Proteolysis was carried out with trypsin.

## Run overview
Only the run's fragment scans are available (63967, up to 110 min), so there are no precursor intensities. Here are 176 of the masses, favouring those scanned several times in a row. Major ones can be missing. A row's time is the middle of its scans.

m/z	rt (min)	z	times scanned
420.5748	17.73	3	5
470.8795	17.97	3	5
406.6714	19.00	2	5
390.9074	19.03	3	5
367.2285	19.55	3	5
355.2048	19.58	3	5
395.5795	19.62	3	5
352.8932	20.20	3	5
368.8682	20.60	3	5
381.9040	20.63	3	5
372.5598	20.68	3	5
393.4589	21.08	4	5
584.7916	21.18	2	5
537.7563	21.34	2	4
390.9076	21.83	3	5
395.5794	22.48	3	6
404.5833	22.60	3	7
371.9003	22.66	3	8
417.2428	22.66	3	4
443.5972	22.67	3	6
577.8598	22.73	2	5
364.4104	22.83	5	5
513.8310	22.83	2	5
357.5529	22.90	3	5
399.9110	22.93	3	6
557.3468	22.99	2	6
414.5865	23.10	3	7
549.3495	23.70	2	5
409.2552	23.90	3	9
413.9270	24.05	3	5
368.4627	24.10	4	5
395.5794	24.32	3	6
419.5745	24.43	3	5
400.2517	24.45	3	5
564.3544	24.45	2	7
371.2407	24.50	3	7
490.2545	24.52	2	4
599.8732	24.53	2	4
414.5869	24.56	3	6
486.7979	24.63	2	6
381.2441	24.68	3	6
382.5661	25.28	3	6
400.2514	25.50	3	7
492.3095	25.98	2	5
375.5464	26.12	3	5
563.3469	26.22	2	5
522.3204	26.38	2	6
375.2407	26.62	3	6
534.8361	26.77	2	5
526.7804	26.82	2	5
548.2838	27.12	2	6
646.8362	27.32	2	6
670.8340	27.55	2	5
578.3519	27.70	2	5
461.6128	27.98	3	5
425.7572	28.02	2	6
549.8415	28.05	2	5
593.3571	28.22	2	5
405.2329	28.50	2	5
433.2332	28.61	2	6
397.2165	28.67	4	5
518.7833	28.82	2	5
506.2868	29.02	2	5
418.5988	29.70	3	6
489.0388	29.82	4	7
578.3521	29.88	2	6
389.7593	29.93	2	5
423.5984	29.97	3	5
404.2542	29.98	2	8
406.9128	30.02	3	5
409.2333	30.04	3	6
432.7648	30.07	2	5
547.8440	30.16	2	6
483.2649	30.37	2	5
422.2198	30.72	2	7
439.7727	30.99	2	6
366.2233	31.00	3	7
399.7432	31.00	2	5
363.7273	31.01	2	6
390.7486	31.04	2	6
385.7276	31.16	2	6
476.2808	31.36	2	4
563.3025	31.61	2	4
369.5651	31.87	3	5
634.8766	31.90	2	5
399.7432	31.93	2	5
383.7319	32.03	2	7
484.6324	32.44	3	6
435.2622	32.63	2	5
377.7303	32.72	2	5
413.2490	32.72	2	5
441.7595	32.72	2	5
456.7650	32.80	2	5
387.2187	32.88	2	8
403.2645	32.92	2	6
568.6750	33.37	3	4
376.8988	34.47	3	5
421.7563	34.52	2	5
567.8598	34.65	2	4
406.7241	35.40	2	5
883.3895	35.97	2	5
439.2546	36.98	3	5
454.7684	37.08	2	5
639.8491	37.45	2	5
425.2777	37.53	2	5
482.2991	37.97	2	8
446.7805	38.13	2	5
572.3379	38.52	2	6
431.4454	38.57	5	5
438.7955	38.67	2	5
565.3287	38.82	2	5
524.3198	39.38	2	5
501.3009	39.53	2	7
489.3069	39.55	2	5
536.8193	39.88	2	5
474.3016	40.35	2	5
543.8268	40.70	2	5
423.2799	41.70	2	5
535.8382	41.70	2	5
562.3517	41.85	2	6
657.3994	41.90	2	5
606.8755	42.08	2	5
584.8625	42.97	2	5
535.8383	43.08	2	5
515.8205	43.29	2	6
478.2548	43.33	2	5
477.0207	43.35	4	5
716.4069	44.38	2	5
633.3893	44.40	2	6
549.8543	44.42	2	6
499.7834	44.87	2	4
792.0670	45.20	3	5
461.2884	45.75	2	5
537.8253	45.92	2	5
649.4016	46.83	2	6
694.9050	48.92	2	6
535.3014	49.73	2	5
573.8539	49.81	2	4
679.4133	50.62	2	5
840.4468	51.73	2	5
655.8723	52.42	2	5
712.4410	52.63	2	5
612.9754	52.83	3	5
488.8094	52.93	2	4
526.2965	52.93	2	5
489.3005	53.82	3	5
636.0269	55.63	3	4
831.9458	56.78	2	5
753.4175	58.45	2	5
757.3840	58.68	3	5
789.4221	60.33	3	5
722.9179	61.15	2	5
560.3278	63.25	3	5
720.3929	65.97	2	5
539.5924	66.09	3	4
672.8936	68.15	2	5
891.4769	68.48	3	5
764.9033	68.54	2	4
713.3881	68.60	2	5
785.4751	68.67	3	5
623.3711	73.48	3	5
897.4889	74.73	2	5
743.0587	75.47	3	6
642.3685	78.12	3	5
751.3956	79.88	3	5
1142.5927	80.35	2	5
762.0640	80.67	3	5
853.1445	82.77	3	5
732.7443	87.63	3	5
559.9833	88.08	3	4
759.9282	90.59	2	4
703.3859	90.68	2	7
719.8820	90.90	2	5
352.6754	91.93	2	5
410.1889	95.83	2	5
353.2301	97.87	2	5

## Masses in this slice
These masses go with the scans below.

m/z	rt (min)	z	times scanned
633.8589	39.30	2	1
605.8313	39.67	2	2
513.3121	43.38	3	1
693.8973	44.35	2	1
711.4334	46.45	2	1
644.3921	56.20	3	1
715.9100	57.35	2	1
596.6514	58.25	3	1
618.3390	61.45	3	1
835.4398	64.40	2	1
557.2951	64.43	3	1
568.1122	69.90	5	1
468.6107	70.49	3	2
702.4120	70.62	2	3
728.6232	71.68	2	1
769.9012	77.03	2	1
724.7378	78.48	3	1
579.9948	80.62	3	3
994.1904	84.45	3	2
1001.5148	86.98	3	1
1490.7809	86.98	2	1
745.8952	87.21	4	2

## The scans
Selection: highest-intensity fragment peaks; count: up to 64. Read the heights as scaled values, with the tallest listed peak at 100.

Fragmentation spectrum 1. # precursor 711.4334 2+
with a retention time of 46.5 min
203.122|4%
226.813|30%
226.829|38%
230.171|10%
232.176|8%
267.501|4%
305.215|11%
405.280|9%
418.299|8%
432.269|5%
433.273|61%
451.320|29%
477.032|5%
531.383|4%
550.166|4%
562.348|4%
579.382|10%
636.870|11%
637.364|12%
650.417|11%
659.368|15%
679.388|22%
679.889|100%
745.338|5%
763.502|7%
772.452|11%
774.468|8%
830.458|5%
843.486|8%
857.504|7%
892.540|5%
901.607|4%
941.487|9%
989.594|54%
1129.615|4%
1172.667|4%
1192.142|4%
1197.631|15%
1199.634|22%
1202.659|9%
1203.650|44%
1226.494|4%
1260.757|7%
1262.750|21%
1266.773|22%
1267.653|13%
Peak annotations: y1 = 451.320 | y2 = 579.382 | y3 = 650.417 | y4 = 763.502 | y5 = 892.540 | y6 = 989.594 | b1 = 433.273 | b3 = 659.368 | b4 = 772.452 | b5 = 843.486 | y2-17 = 562.348 | a1 = 405.280 | tag ion = 305.215
Rank 1: [TMTpro]-QPELAQK[TMTpro], confident, 99%

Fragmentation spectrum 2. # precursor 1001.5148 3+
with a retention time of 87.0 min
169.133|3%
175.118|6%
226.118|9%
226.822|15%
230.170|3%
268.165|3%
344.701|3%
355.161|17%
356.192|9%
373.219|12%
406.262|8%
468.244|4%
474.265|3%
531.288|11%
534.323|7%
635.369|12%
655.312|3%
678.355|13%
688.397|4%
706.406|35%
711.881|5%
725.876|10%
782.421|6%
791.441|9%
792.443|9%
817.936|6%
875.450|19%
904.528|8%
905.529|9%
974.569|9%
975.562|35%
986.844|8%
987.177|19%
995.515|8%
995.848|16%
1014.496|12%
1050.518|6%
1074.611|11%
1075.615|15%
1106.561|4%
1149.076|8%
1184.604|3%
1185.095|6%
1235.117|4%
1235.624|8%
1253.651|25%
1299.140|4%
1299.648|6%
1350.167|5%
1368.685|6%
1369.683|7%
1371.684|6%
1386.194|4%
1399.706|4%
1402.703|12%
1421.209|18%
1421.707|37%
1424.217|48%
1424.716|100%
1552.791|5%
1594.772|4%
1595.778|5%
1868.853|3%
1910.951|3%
Peak annotations: y1 = 175.118 | y3 = 373.219 | y4 = 474.265 | y5 = 531.288 | y6 = 678.355 | y7 = 791.441 | y8 = 904.528 | y9 = 975.562 | y11 = 1253.651 | y12 = 1368.685 | y14 = 1552.791 | y21^2+ = 1149.076 | y22^2+ = 1184.604 | y23^2+ = 1235.117 | y24^2+ = 1299.140 | b1 = 406.262 | b2 = 534.323 | b3 = 635.369 | b4 = 706.406 | b8 = 1074.611 | y3-17 = 356.192 | y13-18 = 1421.707 | b4-18 = 688.397 | parent-18^3+ = 995.515 | parent-17^3+ = 995.848 | int. PQ = 226.118 | int. APV = 268.165 | y7 isotope = 792.443 | y8 isotope = 905.529 | y22^2+ isotope = 1185.095 | y23^2+ isotope = 1235.624 | y24^2+ isotope = 1299.648 | y12 isotope = 1369.683
Rank 1: [TMTpro]-TQTAPVATPQELADYDAIIFGTPTR and a sodium ion in place of a proton (+21.982 Da), position not fixed by the fragments, fairly confident, 90%

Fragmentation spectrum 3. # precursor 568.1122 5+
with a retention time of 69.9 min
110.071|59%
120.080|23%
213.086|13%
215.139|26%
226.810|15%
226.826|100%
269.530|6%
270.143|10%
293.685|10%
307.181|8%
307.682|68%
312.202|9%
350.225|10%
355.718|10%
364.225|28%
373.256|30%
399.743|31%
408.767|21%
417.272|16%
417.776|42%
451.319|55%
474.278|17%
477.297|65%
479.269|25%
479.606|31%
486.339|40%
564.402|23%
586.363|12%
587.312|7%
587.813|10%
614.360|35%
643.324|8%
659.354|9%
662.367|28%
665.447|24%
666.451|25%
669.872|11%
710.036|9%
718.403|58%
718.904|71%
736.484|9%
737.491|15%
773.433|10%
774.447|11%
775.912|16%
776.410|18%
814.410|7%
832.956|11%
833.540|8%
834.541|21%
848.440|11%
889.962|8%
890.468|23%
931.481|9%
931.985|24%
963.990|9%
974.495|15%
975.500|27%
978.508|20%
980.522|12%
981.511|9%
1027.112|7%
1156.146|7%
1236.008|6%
Peak annotations: y3 = 373.256 | y4 = 486.339 | y5^2+ = 312.202 | y6^2+ = 355.718 | y11^2+ = 669.872 | y12^2+ = 718.403 | y12^3+ = 479.269 | y13^2+ = 775.912 | y15^2+ = 889.962 | b2 = 477.297 | b3 = 614.360 | b3^2+ = 307.682 | b4^2+ = 364.225 | b5^2+ = 399.743 | b8^2+ = 587.312 | a3 = 586.363 | immonium H = 110.071 | y12^3+ isotope = 479.606 | b8^2+ isotope = 587.813 | y12^2+ isotope = 718.904 | y13^2+ isotope = 776.410
Rank 1: [TMTpro]-TAHIALM[Oxidation]DIDPTRLEESHIVVR, confident, 99%

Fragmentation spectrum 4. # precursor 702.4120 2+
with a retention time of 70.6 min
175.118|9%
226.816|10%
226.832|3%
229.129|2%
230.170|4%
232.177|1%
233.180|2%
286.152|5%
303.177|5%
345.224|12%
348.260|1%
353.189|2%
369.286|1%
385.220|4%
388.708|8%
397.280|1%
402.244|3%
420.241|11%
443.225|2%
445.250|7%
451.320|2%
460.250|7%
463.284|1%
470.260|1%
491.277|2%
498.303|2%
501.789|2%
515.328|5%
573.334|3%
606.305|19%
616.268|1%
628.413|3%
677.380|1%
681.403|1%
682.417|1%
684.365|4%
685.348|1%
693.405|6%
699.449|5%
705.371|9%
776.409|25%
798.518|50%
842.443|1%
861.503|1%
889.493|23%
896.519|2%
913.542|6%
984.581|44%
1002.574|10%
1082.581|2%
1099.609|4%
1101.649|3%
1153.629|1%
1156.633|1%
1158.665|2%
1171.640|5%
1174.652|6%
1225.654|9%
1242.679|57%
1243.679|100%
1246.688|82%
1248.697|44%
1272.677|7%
Peak annotations: y1 = 175.118 | y3 = 303.177 | y4 = 402.244 | y5 = 515.328 | y6 = 628.413 | y7 = 699.449 | y8 = 798.518 | y9 = 913.542 | y10 = 984.581 | b1 = 420.241 | b2 = 491.277 | b3 = 606.305 | b4 = 705.371 | b5 = 776.409 | b6 = 889.493 | b7 = 1002.574 | b8 = 1101.649 | b9 = 1158.665 | y2-17 = 229.129 | y3-17 = 286.152 | y4-17 = 385.220 | y5-17 = 498.303 | y7-17 = 682.417 | y9-17 = 896.519 | a2 = 463.284 | a4 = 677.380 | a6 = 861.503 | parent-18^2+ = 693.405 | int. VALL = 397.280
Rank 1: [TMTpro]-DADVALLVGAR, fairly confident, 90%

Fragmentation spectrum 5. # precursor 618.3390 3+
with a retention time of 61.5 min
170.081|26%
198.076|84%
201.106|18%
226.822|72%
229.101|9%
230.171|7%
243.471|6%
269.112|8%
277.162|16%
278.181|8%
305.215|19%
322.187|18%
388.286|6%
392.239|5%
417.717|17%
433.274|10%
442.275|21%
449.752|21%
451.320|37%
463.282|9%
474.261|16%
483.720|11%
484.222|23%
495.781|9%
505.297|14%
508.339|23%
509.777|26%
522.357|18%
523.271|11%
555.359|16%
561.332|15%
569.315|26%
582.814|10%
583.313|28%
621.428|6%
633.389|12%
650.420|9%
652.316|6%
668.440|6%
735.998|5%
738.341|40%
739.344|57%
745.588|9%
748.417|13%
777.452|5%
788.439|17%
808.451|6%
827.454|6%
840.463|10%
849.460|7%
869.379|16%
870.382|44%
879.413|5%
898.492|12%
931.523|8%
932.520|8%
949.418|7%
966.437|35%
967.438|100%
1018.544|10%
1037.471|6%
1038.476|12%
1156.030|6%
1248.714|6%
Peak annotations: y1 = 451.320 | y4 = 808.451 | b1 = 442.275 | b2 = 555.359 | b2^2+ = 278.181 | b3 = 668.440 | b4^2+ = 392.239 | b5 = 898.492 | b5^2+ = 449.752 | tag ion = 305.215
Rank 1: [TMTpro]-HLLDDFNN[Deamidated]QK[TMTpro], doubtful, 10%; [TMTpro]-HLLDDFN[Deamidated]NQK[TMTpro], doubtful, 10%; [TMTpro]-HLLDDFNNQ[Deamidated]K[TMTpro], doubtful, 10%

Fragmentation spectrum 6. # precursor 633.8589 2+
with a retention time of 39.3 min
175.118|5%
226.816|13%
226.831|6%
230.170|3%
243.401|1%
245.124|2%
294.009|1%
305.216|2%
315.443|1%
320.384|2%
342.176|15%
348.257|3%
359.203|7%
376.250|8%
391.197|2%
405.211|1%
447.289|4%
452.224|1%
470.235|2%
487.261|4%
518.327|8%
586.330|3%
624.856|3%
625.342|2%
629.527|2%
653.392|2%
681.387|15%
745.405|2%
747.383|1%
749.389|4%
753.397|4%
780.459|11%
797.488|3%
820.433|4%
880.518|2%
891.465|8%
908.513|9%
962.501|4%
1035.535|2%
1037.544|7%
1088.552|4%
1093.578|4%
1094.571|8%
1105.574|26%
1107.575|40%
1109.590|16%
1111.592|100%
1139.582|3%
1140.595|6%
Peak annotations: y1 = 175.118 | y3 = 359.203 | y4 = 487.261 | y5 = 586.330 | y6 = 749.389 | y7 = 820.433 | y8 = 891.465 | b1 = 376.250 | b2 = 447.289 | b3 = 518.327 | b4 = 681.387 | b5 = 780.459 | b6 = 908.513 | y2-17 = 245.124 | y3-17 = 342.176 | y4-17 = 470.235 | a1 = 348.257 | a4 = 653.392 | a6 = 880.518 | parent-18^2+ = 624.856 | parent-17^2+ = 625.342 | int. YVQ = 391.197 | int. AAYV = 405.211 | tag ion = 305.216
Rank 1: [TMTpro]-AAAYVQPSR, confident, 99%

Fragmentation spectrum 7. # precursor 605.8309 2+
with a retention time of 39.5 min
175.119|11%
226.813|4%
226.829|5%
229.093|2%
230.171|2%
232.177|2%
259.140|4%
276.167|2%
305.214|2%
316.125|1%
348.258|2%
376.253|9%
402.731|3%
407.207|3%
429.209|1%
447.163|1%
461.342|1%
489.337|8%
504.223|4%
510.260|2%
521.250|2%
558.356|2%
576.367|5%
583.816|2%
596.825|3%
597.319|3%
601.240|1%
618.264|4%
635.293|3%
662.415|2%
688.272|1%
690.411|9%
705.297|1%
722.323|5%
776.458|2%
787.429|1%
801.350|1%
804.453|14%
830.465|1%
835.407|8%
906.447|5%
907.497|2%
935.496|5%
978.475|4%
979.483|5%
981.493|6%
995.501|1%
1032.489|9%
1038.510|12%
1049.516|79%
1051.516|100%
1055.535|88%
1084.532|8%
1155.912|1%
Peak annotations: y1 = 175.119 | y2 = 276.167 | y3 = 407.207 | y4 = 521.250 | y5 = 635.293 | y6 = 722.323 | y7 = 835.407 | b1 = 376.253 | b2 = 489.337 | b3 = 576.367 | b4 = 690.411 | b5 = 804.453 | b6 = 935.496 | y2-17 = 259.140 | y4-17 = 504.223 | y5-17 = 618.264 | y6-17 = 705.297 | b3-18 = 558.356 | b5-17 = 787.429 | a1 = 348.258 | a2 = 461.342 | a4 = 662.415 | a5 = 776.458 | a6 = 907.497 | parent-18^2+ = 596.825 | parent-17^2+ = 597.319 | int. SNN = 316.125 | int. LSNN = 429.209 | int. SNNM = 447.163 | tag ion = 305.214
Rank 1: [TMTpro]-ALSNNMTR, confident, 99%

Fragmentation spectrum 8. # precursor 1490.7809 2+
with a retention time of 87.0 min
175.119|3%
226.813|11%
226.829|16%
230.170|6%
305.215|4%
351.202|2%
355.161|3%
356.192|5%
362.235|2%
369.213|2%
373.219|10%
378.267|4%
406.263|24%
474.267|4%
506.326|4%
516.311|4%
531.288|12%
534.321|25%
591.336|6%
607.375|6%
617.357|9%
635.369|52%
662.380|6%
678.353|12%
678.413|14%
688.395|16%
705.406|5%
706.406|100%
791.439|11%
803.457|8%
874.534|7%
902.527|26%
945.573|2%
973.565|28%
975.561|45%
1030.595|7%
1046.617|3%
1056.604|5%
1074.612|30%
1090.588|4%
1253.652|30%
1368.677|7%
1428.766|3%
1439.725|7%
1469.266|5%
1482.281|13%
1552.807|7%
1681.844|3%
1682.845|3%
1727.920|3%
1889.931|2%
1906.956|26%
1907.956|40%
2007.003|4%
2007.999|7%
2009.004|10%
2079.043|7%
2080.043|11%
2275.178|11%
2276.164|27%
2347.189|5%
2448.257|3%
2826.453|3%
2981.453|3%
Compared with scan 2, this peptide measures about 21.98 Da lighter. The peaks in common include scan 2's y4, y5, y6, y7, y9, y11, y12 and y14.
Peak annotations: y1 = 175.119 | y3 = 373.219 | y4 = 474.267 | y5 = 531.288 | y6 = 678.353 | y7 = 791.439 | y9 = 975.561 | y10 = 1090.588 | y11 = 1253.652 | y12 = 1368.677 | y13 = 1439.725 | y14 = 1552.807 | y15 = 1681.844 | y17 = 1906.956 | y18 = 2007.999 | y19 = 2079.043 | y21 = 2275.178 | b1 = 406.263 | b2 = 534.321 | b3 = 635.369 | b4 = 706.406 | b5 = 803.457 | b6 = 902.527 | b7 = 973.565 | b8 = 1074.612 | b11 = 1428.766 | b14 = 1727.920 | y3-17 = 356.192 | y17-17 = 1889.931 | b2-18 = 516.311 | b3-18 = 617.357 | b4-18 = 688.395 | b8-18 = 1056.604 | a1 = 378.267 | a2 = 506.326 | a3 = 607.375 | a4 = 678.413 | a6 = 874.534 | a7 = 945.573 | a8 = 1046.617 | parent-17^2+ = 1482.281 | int. PQE = 355.161 | int. TAPV = 369.213 | tag ion = 305.215 | y15 isotope = 1682.845 | y17 isotope = 1907.956 | y18 isotope = 2009.004 | y19 isotope = 2080.043 | y21 isotope = 2276.164
Rank 1: [TMTpro]-TQTAPVATPQELADYDAIIFGTPTR, confident, 99%

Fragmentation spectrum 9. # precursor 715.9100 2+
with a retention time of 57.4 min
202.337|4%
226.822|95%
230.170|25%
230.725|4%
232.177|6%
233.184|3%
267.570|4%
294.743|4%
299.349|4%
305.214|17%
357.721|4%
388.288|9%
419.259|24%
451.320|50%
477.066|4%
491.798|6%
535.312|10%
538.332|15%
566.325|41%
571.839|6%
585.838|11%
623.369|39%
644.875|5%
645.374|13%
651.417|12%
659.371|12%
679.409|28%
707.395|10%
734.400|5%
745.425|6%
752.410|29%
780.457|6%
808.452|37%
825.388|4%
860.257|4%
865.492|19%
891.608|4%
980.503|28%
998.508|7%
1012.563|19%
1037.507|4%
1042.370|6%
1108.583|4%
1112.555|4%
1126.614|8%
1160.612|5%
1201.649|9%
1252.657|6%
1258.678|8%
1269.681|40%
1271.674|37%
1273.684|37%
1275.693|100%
Peak annotations: y1 = 451.320 | y3 = 623.369 | y4 = 752.410 | y5 = 865.492 | y6 = 1012.563 | b1 = 419.259 | b2 = 566.325 | b3 = 679.409 | b4 = 808.452 | b6 = 980.503 | y4-18 = 734.400 | a2 = 538.332 | a3 = 651.417 | a4 = 780.457 | parent-17^2+ = 707.395 | tag ion = 305.214
Rank 1: [TMTpro]-NFIEGDK[TMTpro], confident, 98%

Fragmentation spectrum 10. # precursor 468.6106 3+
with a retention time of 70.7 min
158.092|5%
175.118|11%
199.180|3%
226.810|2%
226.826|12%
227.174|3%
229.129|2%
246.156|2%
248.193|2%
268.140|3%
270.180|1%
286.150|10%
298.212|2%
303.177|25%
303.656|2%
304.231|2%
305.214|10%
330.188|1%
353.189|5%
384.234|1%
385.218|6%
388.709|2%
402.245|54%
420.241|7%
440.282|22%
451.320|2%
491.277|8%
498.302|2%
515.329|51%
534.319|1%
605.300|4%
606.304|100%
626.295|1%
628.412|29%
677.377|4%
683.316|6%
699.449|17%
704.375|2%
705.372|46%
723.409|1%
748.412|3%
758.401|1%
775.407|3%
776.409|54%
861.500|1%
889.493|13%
Same neutral mass as scan 4, in a different charge state and at about the same time. The peaks in common include that scan's b5, b6, y1, y3, y4, y5, y6 and y7.
Peak annotations: y1 = 175.118 | y2 = 246.156 | y3 = 303.177 | y4 = 402.245 | y5 = 515.329 | y6 = 628.412 | y7 = 699.449 | b1 = 420.241 | b2 = 491.277 | b3 = 606.304 | b4 = 705.372 | b5 = 776.409 | b6 = 889.493 | y1-17 = 158.092 | y2-17 = 229.129 | y3-17 = 286.150 | y4-18 = 384.234 | y4-17 = 385.218 | y5-17 = 498.302 | b5-18 = 758.401 | a4 = 677.377 | a5 = 748.412 | a6 = 861.500 | int. LL-28 = 199.180 | int. LL = 227.174 | int. LVG = 270.180 | int. ALL = 298.212 | tag ion = 305.214
Rank 1: [TMTpro]-DADVALLVGAR, fairly confident, 90%

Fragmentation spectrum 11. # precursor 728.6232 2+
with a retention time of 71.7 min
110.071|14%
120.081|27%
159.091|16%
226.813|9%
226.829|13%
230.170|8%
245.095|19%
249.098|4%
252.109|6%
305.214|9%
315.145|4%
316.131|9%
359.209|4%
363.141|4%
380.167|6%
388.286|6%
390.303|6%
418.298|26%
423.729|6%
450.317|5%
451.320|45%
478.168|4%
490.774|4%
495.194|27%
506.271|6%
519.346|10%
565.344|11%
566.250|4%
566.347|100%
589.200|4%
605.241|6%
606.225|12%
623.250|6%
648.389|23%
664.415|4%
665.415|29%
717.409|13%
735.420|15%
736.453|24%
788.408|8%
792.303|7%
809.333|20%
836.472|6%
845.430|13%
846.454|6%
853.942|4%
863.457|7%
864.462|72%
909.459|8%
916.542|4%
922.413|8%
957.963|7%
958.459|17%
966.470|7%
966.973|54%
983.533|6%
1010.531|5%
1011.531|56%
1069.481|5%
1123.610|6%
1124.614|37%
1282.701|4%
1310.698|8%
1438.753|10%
Peak annotations: -
Rank 1: none found
Some peaks fit a peptide that may have been co-isolated: [TMTpro]-ITESEFLWQHNQDPM[Oxidation]AVDK[TMTpro] (4+, m/z 728.87): y1 = 451.320 | b2 = 519.346 | y2 = 566.347 | b3 = 648.389 | y3 = 665.415 | b4 = 735.420 | y4 = 736.453 | b5 = 864.462 | b6 = 1011.531 | b7 = 1124.614 | b8 = 1310.698 | b9 = 1438.753

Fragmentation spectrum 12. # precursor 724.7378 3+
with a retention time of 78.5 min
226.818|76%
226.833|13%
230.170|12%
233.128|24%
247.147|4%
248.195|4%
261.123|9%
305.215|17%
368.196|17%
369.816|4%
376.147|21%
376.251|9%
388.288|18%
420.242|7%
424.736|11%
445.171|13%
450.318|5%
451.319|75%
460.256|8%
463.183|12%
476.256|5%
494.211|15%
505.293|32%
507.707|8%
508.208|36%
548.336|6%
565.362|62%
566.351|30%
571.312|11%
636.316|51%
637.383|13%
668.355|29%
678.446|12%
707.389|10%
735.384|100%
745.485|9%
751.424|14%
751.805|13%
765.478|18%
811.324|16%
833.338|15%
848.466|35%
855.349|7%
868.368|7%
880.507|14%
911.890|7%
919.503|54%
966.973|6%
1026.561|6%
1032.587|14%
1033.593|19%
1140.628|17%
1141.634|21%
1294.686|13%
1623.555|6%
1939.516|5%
Peak annotations: y1 = 451.319 | y2 = 565.362 | y3 = 678.446 | y4 = 765.478 | y5 = 880.507 | y7 = 1140.628 | b1 = 420.242 | b3 = 636.316 | b4 = 735.384 | b5 = 848.466 | b6 = 919.503 | b7 = 1032.587 | y2-17 = 548.336 | a4 = 707.389 | int. PY-28 = 233.128 | int. PY = 261.123 | int. PYD = 376.147 | int. PYDS = 463.183 | tag ion = 305.215 | y7 isotope = 1141.634
Rank 1: [TMTpro]-DSEVIALPYDSLNK[TMTpro], confident, 99%

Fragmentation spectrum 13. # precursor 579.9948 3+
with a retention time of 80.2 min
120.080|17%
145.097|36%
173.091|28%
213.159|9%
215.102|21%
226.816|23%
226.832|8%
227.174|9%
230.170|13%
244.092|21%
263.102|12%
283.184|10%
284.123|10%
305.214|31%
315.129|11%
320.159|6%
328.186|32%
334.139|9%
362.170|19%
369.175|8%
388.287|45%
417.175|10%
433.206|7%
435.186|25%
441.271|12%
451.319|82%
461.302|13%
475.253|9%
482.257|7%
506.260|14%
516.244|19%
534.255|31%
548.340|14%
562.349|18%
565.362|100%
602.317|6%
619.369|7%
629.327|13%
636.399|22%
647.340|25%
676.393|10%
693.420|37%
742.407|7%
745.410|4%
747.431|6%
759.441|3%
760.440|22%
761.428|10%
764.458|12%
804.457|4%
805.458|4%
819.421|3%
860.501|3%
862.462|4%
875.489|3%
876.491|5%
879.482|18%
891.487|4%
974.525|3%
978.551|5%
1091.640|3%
Peak annotations: y1 = 451.319 | y2 = 565.362 | y2^2+ = 283.184 | y3 = 636.399 | y4 = 693.420 | y5 = 764.458 | y6 = 879.482 | y7 = 978.551 | y8 = 1091.640 | b2 = 173.091 | b3 = 320.159 | b4 = 435.186 | b5 = 534.255 | b6 = 647.340 | b9 = 974.525 | y2-17 = 548.340 | y3-17 = 619.369 | y4-17 = 676.393 | y5-17 = 747.431 | y6-17 = 862.462 | b4-18 = 417.175 | b5-18 = 516.244 | b6-18 = 629.327 | b7-18 = 742.407 | a2 = 145.097 | a5 = 506.260 | int. VI = 213.159 | int. DV = 215.102 | int. IL = 227.174 | int. DAG = 244.092 | int. FD = 263.102 | int. DAGA = 315.129 | int. DVI = 328.186 | int. AFD = 334.139 | int. FDV = 362.170 | int. AFDV = 433.206 | int. DVIL = 441.271 | int. FDVI = 475.253 | immonium F = 120.080 | tag ion = 305.214
Rank 1: TAFDVILVDAGANK[TMTpro], confident, 99%

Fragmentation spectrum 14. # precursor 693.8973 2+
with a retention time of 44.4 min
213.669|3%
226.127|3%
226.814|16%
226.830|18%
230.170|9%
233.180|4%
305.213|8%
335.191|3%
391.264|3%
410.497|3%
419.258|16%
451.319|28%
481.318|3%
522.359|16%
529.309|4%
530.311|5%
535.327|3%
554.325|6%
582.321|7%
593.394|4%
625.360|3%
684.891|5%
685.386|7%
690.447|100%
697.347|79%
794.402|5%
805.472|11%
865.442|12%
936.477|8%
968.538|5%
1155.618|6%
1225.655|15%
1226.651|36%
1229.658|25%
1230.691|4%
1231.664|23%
Peak annotations: y1 = 451.319 | y2 = 522.359 | y3 = 593.394 | y4 = 690.447 | y5 = 805.472 | y6 = 968.538 | b1 = 419.258 | b2 = 582.321 | b3 = 697.347 | b4 = 794.402 | b5 = 865.442 | b6 = 936.477 | a1 = 391.264 | a2 = 554.325 | parent-18^2+ = 684.891 | parent-17^2+ = 685.386 | tag ion = 305.213
Rank 1: [TMTpro]-NYDPAAK[TMTpro], confident, 99%

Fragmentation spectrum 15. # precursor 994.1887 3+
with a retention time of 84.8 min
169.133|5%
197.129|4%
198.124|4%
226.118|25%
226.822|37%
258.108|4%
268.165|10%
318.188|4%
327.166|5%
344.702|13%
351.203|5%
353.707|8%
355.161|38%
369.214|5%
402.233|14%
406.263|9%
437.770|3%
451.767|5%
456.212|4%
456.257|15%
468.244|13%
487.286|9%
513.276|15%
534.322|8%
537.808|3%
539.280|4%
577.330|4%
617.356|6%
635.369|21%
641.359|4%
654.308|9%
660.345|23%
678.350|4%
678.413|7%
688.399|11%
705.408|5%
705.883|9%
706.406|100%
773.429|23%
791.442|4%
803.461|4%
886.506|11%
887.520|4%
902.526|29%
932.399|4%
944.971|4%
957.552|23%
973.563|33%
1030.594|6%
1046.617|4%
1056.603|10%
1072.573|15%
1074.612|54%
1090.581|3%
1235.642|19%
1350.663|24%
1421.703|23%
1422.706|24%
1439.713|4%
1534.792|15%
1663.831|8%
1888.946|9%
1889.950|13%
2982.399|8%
The same neutral mass as scan 8, in a different charge state, but 2 min earlier. Recurring here: scan 8's b5, b6, b7, b8, y6, y7, y10 and y13.
Peak annotations: y6 = 678.350 | y7 = 791.442 | y10 = 1090.581 | y13 = 1439.713 | b1 = 406.263 | b2 = 534.322 | b3 = 635.369 | b4 = 706.406 | b5 = 803.461 | b6 = 902.526 | b7 = 973.563 | b8 = 1074.612 | y4-18 = 456.257 | y5-18 = 513.276 | y6-18 = 660.345 | y7-18 = 773.429 | y9-18 = 957.552 | y10-18 = 1072.573 | y11-18 = 1235.642 | y12-18 = 1350.663 | y13-18 = 1421.703 | y14-18 = 1534.792 | y15-18 = 1663.831 | y17-18 = 1888.946 | y17-18^2+ = 944.971 | b3-18 = 617.356 | b4-18 = 688.399 | b8-18 = 1056.603 | a4 = 678.413 | a8 = 1046.617 | int. PV-28 = 169.133 | int. PV = 197.129 | int. PQ-28 = 198.124 | int. PQ = 226.118 | int. QE = 258.108 | int. APV = 268.165 | int. TPQ = 327.166 | int. PQE = 355.161 | int. TAPV = 369.214 | int. TPQE = 456.212 | int. PQEL = 468.244 | int. PQELA = 539.280 | int. PQELAD = 654.308 | y13-18 isotope = 1422.706 | y17-18 isotope = 1889.950
Rank 1: [TMTpro]-TQTAPVATPQELADYDAIIFGTPTR, confident, 99%

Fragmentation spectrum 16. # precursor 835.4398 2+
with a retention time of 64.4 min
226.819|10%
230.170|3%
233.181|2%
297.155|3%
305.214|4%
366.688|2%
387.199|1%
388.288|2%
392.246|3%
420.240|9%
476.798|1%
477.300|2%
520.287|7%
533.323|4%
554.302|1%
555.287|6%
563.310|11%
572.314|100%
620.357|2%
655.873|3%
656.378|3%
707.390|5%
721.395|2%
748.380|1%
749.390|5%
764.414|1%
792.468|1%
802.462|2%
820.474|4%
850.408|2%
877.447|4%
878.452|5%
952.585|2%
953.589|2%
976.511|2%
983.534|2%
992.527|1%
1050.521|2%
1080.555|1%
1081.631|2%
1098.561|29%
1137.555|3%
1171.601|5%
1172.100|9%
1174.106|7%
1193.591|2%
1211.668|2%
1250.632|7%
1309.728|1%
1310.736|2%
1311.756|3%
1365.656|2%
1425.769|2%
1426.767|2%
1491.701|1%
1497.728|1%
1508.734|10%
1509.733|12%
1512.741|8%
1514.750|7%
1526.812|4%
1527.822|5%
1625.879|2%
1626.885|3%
Peak annotations: y5 = 572.314 | y7 = 850.408 | y9 = 1050.521 | y10 = 1137.555 | y11 = 1250.632 | b1 = 420.240 | b2 = 533.323 | b3 = 620.357 | b4 = 707.390 | b5 = 820.474 | b6 = 983.534 | b7 = 1098.561 | y3-17 = 387.199 | y5-18 = 554.302 | y5-17 = 555.287 | b5-18 = 802.462 | b7-18 = 1080.555 | a1 = 392.246 | int. PAQ = 297.155 | tag ion = 305.214
Rank 1: [TMTpro]-DLSSLYDPAQTR, confident, 99%
Likely also present: [TMTpro]-SGNWQVTDVEEK[TMTpro]PTFR (3+, m/z 834.45): y4 = 520.287 | b3 = 563.310 | b4 = 749.390 | b5 = 877.447 | y5 = 952.585 | b6 = 976.511 | y6 = 1081.631

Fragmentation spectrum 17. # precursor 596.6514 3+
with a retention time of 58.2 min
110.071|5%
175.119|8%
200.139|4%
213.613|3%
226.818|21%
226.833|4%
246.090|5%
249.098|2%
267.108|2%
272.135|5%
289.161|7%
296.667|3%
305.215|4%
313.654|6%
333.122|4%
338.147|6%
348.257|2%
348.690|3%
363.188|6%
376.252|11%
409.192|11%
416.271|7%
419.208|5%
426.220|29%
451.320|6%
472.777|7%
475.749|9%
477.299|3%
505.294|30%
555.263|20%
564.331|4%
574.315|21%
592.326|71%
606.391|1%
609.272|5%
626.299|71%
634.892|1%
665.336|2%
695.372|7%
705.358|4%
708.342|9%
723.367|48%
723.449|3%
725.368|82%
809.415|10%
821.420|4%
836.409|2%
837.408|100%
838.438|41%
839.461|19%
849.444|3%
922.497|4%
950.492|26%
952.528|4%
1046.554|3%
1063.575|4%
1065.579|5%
Peak annotations: y1 = 175.119 | y2 = 289.161 | y3 = 426.220 | y3^2+ = 213.613 | y4 = 555.263 | y5 = 626.299 | y5^2+ = 313.654 | y6 = 725.368 | y6^2+ = 363.188 | y9 = 1065.579 | b1 = 376.252 | b2 = 505.294 | b3 = 592.326 | b4 = 723.367 | b5 = 837.408 | b6 = 950.492 | b7 = 1063.575 | y2-17 = 272.135 | y3-17 = 409.192 | y5-17 = 609.272 | y6-17 = 708.342 | y7-17 = 821.420 | b3-18 = 574.315 | b4-18 = 705.358 | b7-17 = 1046.554 | a1 = 348.257 | a2 = 477.299 | a3 = 564.331 | a4 = 695.372 | a5 = 809.415 | a6 = 922.497 | int. MN = 246.090 | int. EH-18 = 249.098 | int. EH = 267.108 | int. SMN = 333.122 | int. AEH = 338.147 | immonium H = 110.071 | tag ion = 305.215
Rank 1: [TMTpro]-AESMNLLVAEHNR, confident, 99%

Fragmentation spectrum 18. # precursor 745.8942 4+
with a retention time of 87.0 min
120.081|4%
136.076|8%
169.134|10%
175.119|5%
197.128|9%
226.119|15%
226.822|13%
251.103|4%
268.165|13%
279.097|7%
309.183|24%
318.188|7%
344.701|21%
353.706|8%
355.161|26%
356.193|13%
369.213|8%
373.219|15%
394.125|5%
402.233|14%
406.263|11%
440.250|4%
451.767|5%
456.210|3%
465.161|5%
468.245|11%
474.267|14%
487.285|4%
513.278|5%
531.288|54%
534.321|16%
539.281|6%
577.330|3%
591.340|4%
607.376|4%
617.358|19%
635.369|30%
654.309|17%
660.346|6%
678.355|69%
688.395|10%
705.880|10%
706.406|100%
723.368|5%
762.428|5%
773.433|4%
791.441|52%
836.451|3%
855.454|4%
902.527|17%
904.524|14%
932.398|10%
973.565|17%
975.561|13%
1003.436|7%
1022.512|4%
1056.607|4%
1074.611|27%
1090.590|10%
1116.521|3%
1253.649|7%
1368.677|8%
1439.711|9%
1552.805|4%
The same neutral mass as scan 8, at another charge and at about the same time. Recurring here: scan 8's y6, y7, y9, y10, y11, y12, y13 and y14.
Peak annotations: y1 = 175.119 | y3 = 373.219 | y4 = 474.267 | y5 = 531.288 | y6 = 678.355 | y7 = 791.441 | y8 = 904.524 | y9 = 975.561 | y10 = 1090.590 | y11 = 1253.649 | y12 = 1368.677 | y13 = 1439.711 | y14 = 1552.805 | b1 = 406.263 | b2 = 534.321 | b3 = 635.369 | b4 = 706.406 | b6 = 902.527 | b7 = 973.565 | b8 = 1074.611 | y3-17 = 356.193 | y5-18 = 513.278 | y6-18 = 660.346 | y7-18 = 773.433 | b3-18 = 617.358 | b4-18 = 688.395 | b8-18 = 1056.607 | a3 = 607.376 | int. PV-28 = 169.134 | int. PV = 197.128 | int. PQ = 226.119 | int. DY-28 = 251.103 | int. APV = 268.165 | int. DY = 279.097 | int. PQE = 355.161 | int. TAPV = 369.213 | int. DYD = 394.125 | int. TPQE = 456.210 | int. ADYD = 465.161 | int. PQEL = 468.245 | int. PQELA = 539.281 | int. PQELAD = 654.309 | immonium F = 120.081 | immonium Y = 136.076
Rank 1: [TMTpro]-TQTAPVATPQELADYDAIIFGTPTR, confident, 99%

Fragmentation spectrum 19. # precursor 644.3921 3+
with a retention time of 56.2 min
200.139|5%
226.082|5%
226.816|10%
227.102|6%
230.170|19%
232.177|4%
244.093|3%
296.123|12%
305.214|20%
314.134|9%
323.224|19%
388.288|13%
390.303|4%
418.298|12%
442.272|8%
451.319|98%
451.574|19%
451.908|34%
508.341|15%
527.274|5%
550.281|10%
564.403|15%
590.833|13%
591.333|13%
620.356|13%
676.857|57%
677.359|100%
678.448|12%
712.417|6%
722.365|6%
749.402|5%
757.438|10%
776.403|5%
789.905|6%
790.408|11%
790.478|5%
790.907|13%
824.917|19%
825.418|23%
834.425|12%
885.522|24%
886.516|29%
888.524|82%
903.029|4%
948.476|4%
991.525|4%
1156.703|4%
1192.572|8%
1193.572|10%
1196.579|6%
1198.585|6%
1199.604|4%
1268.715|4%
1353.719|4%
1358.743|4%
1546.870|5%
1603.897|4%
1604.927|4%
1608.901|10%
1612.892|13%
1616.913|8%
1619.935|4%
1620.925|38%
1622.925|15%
Peak annotations: y1 = 451.319 | y2 = 508.341 | y8^2+ = 757.438 | b1 = 418.298 | b3 = 620.356 | b4 = 749.402 | b6 = 991.525 | b7^2+ = 712.417 | a1 = 390.303 | tag ion = 305.214
Rank 1: [TMTpro]-LSDEELK[TMTpro]GK[TMTpro], confident, 99%

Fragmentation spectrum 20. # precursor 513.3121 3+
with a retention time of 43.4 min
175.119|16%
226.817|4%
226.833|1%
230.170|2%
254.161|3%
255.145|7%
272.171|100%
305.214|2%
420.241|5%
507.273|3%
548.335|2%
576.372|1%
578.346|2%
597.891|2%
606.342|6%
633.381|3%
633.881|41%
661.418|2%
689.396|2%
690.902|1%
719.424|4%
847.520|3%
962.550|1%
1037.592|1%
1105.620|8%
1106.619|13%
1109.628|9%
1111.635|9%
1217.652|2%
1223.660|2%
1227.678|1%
Peak annotations: y1 = 175.119 | y2 = 272.171 | b1 = 420.241 | b2 = 507.273 | b3 = 606.342 | b4 = 719.424 | b5^2+ = 576.372 | b6^2+ = 633.881 | y2-18 = 254.161 | y2-17 = 255.145 | a3 = 578.346 | int. K[TMTpro]D = 548.335 | int. IK[TMTpro]D = 661.418 | tag ion = 305.214
Rank 1: [TMTpro]-DSVIK[TMTpro]DPR, confident, 99%

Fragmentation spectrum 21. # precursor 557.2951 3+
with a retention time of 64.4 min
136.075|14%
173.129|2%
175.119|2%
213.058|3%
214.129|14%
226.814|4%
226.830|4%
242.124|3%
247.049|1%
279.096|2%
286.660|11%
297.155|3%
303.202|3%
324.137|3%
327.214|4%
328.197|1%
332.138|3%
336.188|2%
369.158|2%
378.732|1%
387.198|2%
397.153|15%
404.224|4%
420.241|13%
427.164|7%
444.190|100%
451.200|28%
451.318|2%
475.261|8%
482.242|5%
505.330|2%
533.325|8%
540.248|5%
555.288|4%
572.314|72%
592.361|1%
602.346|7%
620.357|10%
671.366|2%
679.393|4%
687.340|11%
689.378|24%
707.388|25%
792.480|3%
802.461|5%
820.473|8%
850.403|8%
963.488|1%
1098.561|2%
Same neutral mass as scan 16, in a different charge state and at about the same time. The peaks in common include that scan's b1, b2, b3, b4, b5, b7, y5 and y7.
Peak annotations: y1 = 175.119 | y3 = 404.224 | y4 = 475.261 | y5 = 572.314 | y5^2+ = 286.660 | y6 = 687.340 | y7 = 850.403 | y8 = 963.488 | b1 = 420.241 | b2 = 533.325 | b3 = 620.357 | b4 = 707.388 | b5 = 820.473 | b7 = 1098.561 | y3-17 = 387.198 | y5-17 = 555.288 | b3-18 = 602.346 | b4-18 = 689.378 | b5-18 = 802.461 | a2 = 505.330 | a3 = 592.361 | a4 = 679.393 | a5 = 792.480 | int. YD = 279.096 | int. PAQ = 297.155 | immonium Y = 136.075
Rank 1: [TMTpro]-DLSSLYDPAQTR, confident, 99%

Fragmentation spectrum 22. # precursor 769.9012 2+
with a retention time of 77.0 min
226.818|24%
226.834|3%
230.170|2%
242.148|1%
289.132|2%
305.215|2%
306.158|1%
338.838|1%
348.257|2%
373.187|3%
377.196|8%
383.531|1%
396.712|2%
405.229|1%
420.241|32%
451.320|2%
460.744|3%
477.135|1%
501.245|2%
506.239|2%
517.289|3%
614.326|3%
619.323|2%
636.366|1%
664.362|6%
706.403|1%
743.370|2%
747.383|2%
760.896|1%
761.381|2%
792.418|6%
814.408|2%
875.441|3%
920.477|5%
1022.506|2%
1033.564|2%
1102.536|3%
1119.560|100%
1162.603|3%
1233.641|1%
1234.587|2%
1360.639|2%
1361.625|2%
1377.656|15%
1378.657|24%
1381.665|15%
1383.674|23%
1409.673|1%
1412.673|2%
Peak annotations: y2 = 306.158 | y3 = 377.196 | y4 = 506.239 | y5 = 619.323 | y6 = 747.383 | y7 = 875.441 | y8 = 1022.506 | y9 = 1119.560 | b1 = 420.241 | b2 = 517.289 | b3 = 664.362 | b4 = 792.418 | b5 = 920.477 | b6 = 1033.564 | b7 = 1162.603 | b8 = 1233.641 | y2-17 = 289.132 | y9-17 = 1102.536 | a3 = 636.366 | parent-18^2+ = 760.896 | parent-17^2+ = 761.381 | int. QL = 242.148 | int. PFQ = 373.187 | int. PFQQ = 501.245 | int. PFQQL = 614.326 | int. PFQQLE = 743.370 | tag ion = 305.215
Rank 1: [TMTpro]-DPFQQLEAMR, confident, 99%

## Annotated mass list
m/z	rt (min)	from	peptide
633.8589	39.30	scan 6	[TMTpro]-AAAYVQPSR
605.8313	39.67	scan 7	[TMTpro]-ALSNNMTR
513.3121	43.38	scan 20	[TMTpro]-DSVIK[TMTpro]DPR
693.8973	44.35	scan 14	[TMTpro]-NYDPAAK[TMTpro]
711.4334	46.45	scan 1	[TMTpro]-QPELAQK[TMTpro]
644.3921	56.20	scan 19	[TMTpro]-LSDEELK[TMTpro]GK[TMTpro]
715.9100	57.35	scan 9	[TMTpro]-NFIEGDK[TMTpro]
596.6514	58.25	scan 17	[TMTpro]-AESMNLLVAEHNR
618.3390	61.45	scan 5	[TMTpro]-HLLDDFNN[Deamidated]QK[TMTpro] (only a guess)
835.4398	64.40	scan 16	[TMTpro]-DLSSLYDPAQTR
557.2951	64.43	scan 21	[TMTpro]-DLSSLYDPAQTR
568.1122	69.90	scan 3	[TMTpro]-TAHIALM[Oxidation]DIDPTRLEESHIVVR
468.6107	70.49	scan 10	[TMTpro]-DADVALLVGAR
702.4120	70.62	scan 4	[TMTpro]-DADVALLVGAR
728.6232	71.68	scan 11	unassigned
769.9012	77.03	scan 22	[TMTpro]-DPFQQLEAMR
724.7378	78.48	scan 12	[TMTpro]-DSEVIALPYDSLNK[TMTpro]
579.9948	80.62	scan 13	TAFDVILVDAGANK[TMTpro]
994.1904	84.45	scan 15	[TMTpro]-TQTAPVATPQELADYDAIIFGTPTR
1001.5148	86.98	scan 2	[TMTpro]-TQTAPVATPQELADYDAIIFGTPTR and a sodium ion in place of a proton (+21.982 Da), position not fixed by the fragments
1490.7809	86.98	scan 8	[TMTpro]-TQTAPVATPQELADYDAIIFGTPTR
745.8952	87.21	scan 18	[TMTpro]-TQTAPVATPQELADYDAIIFGTPTR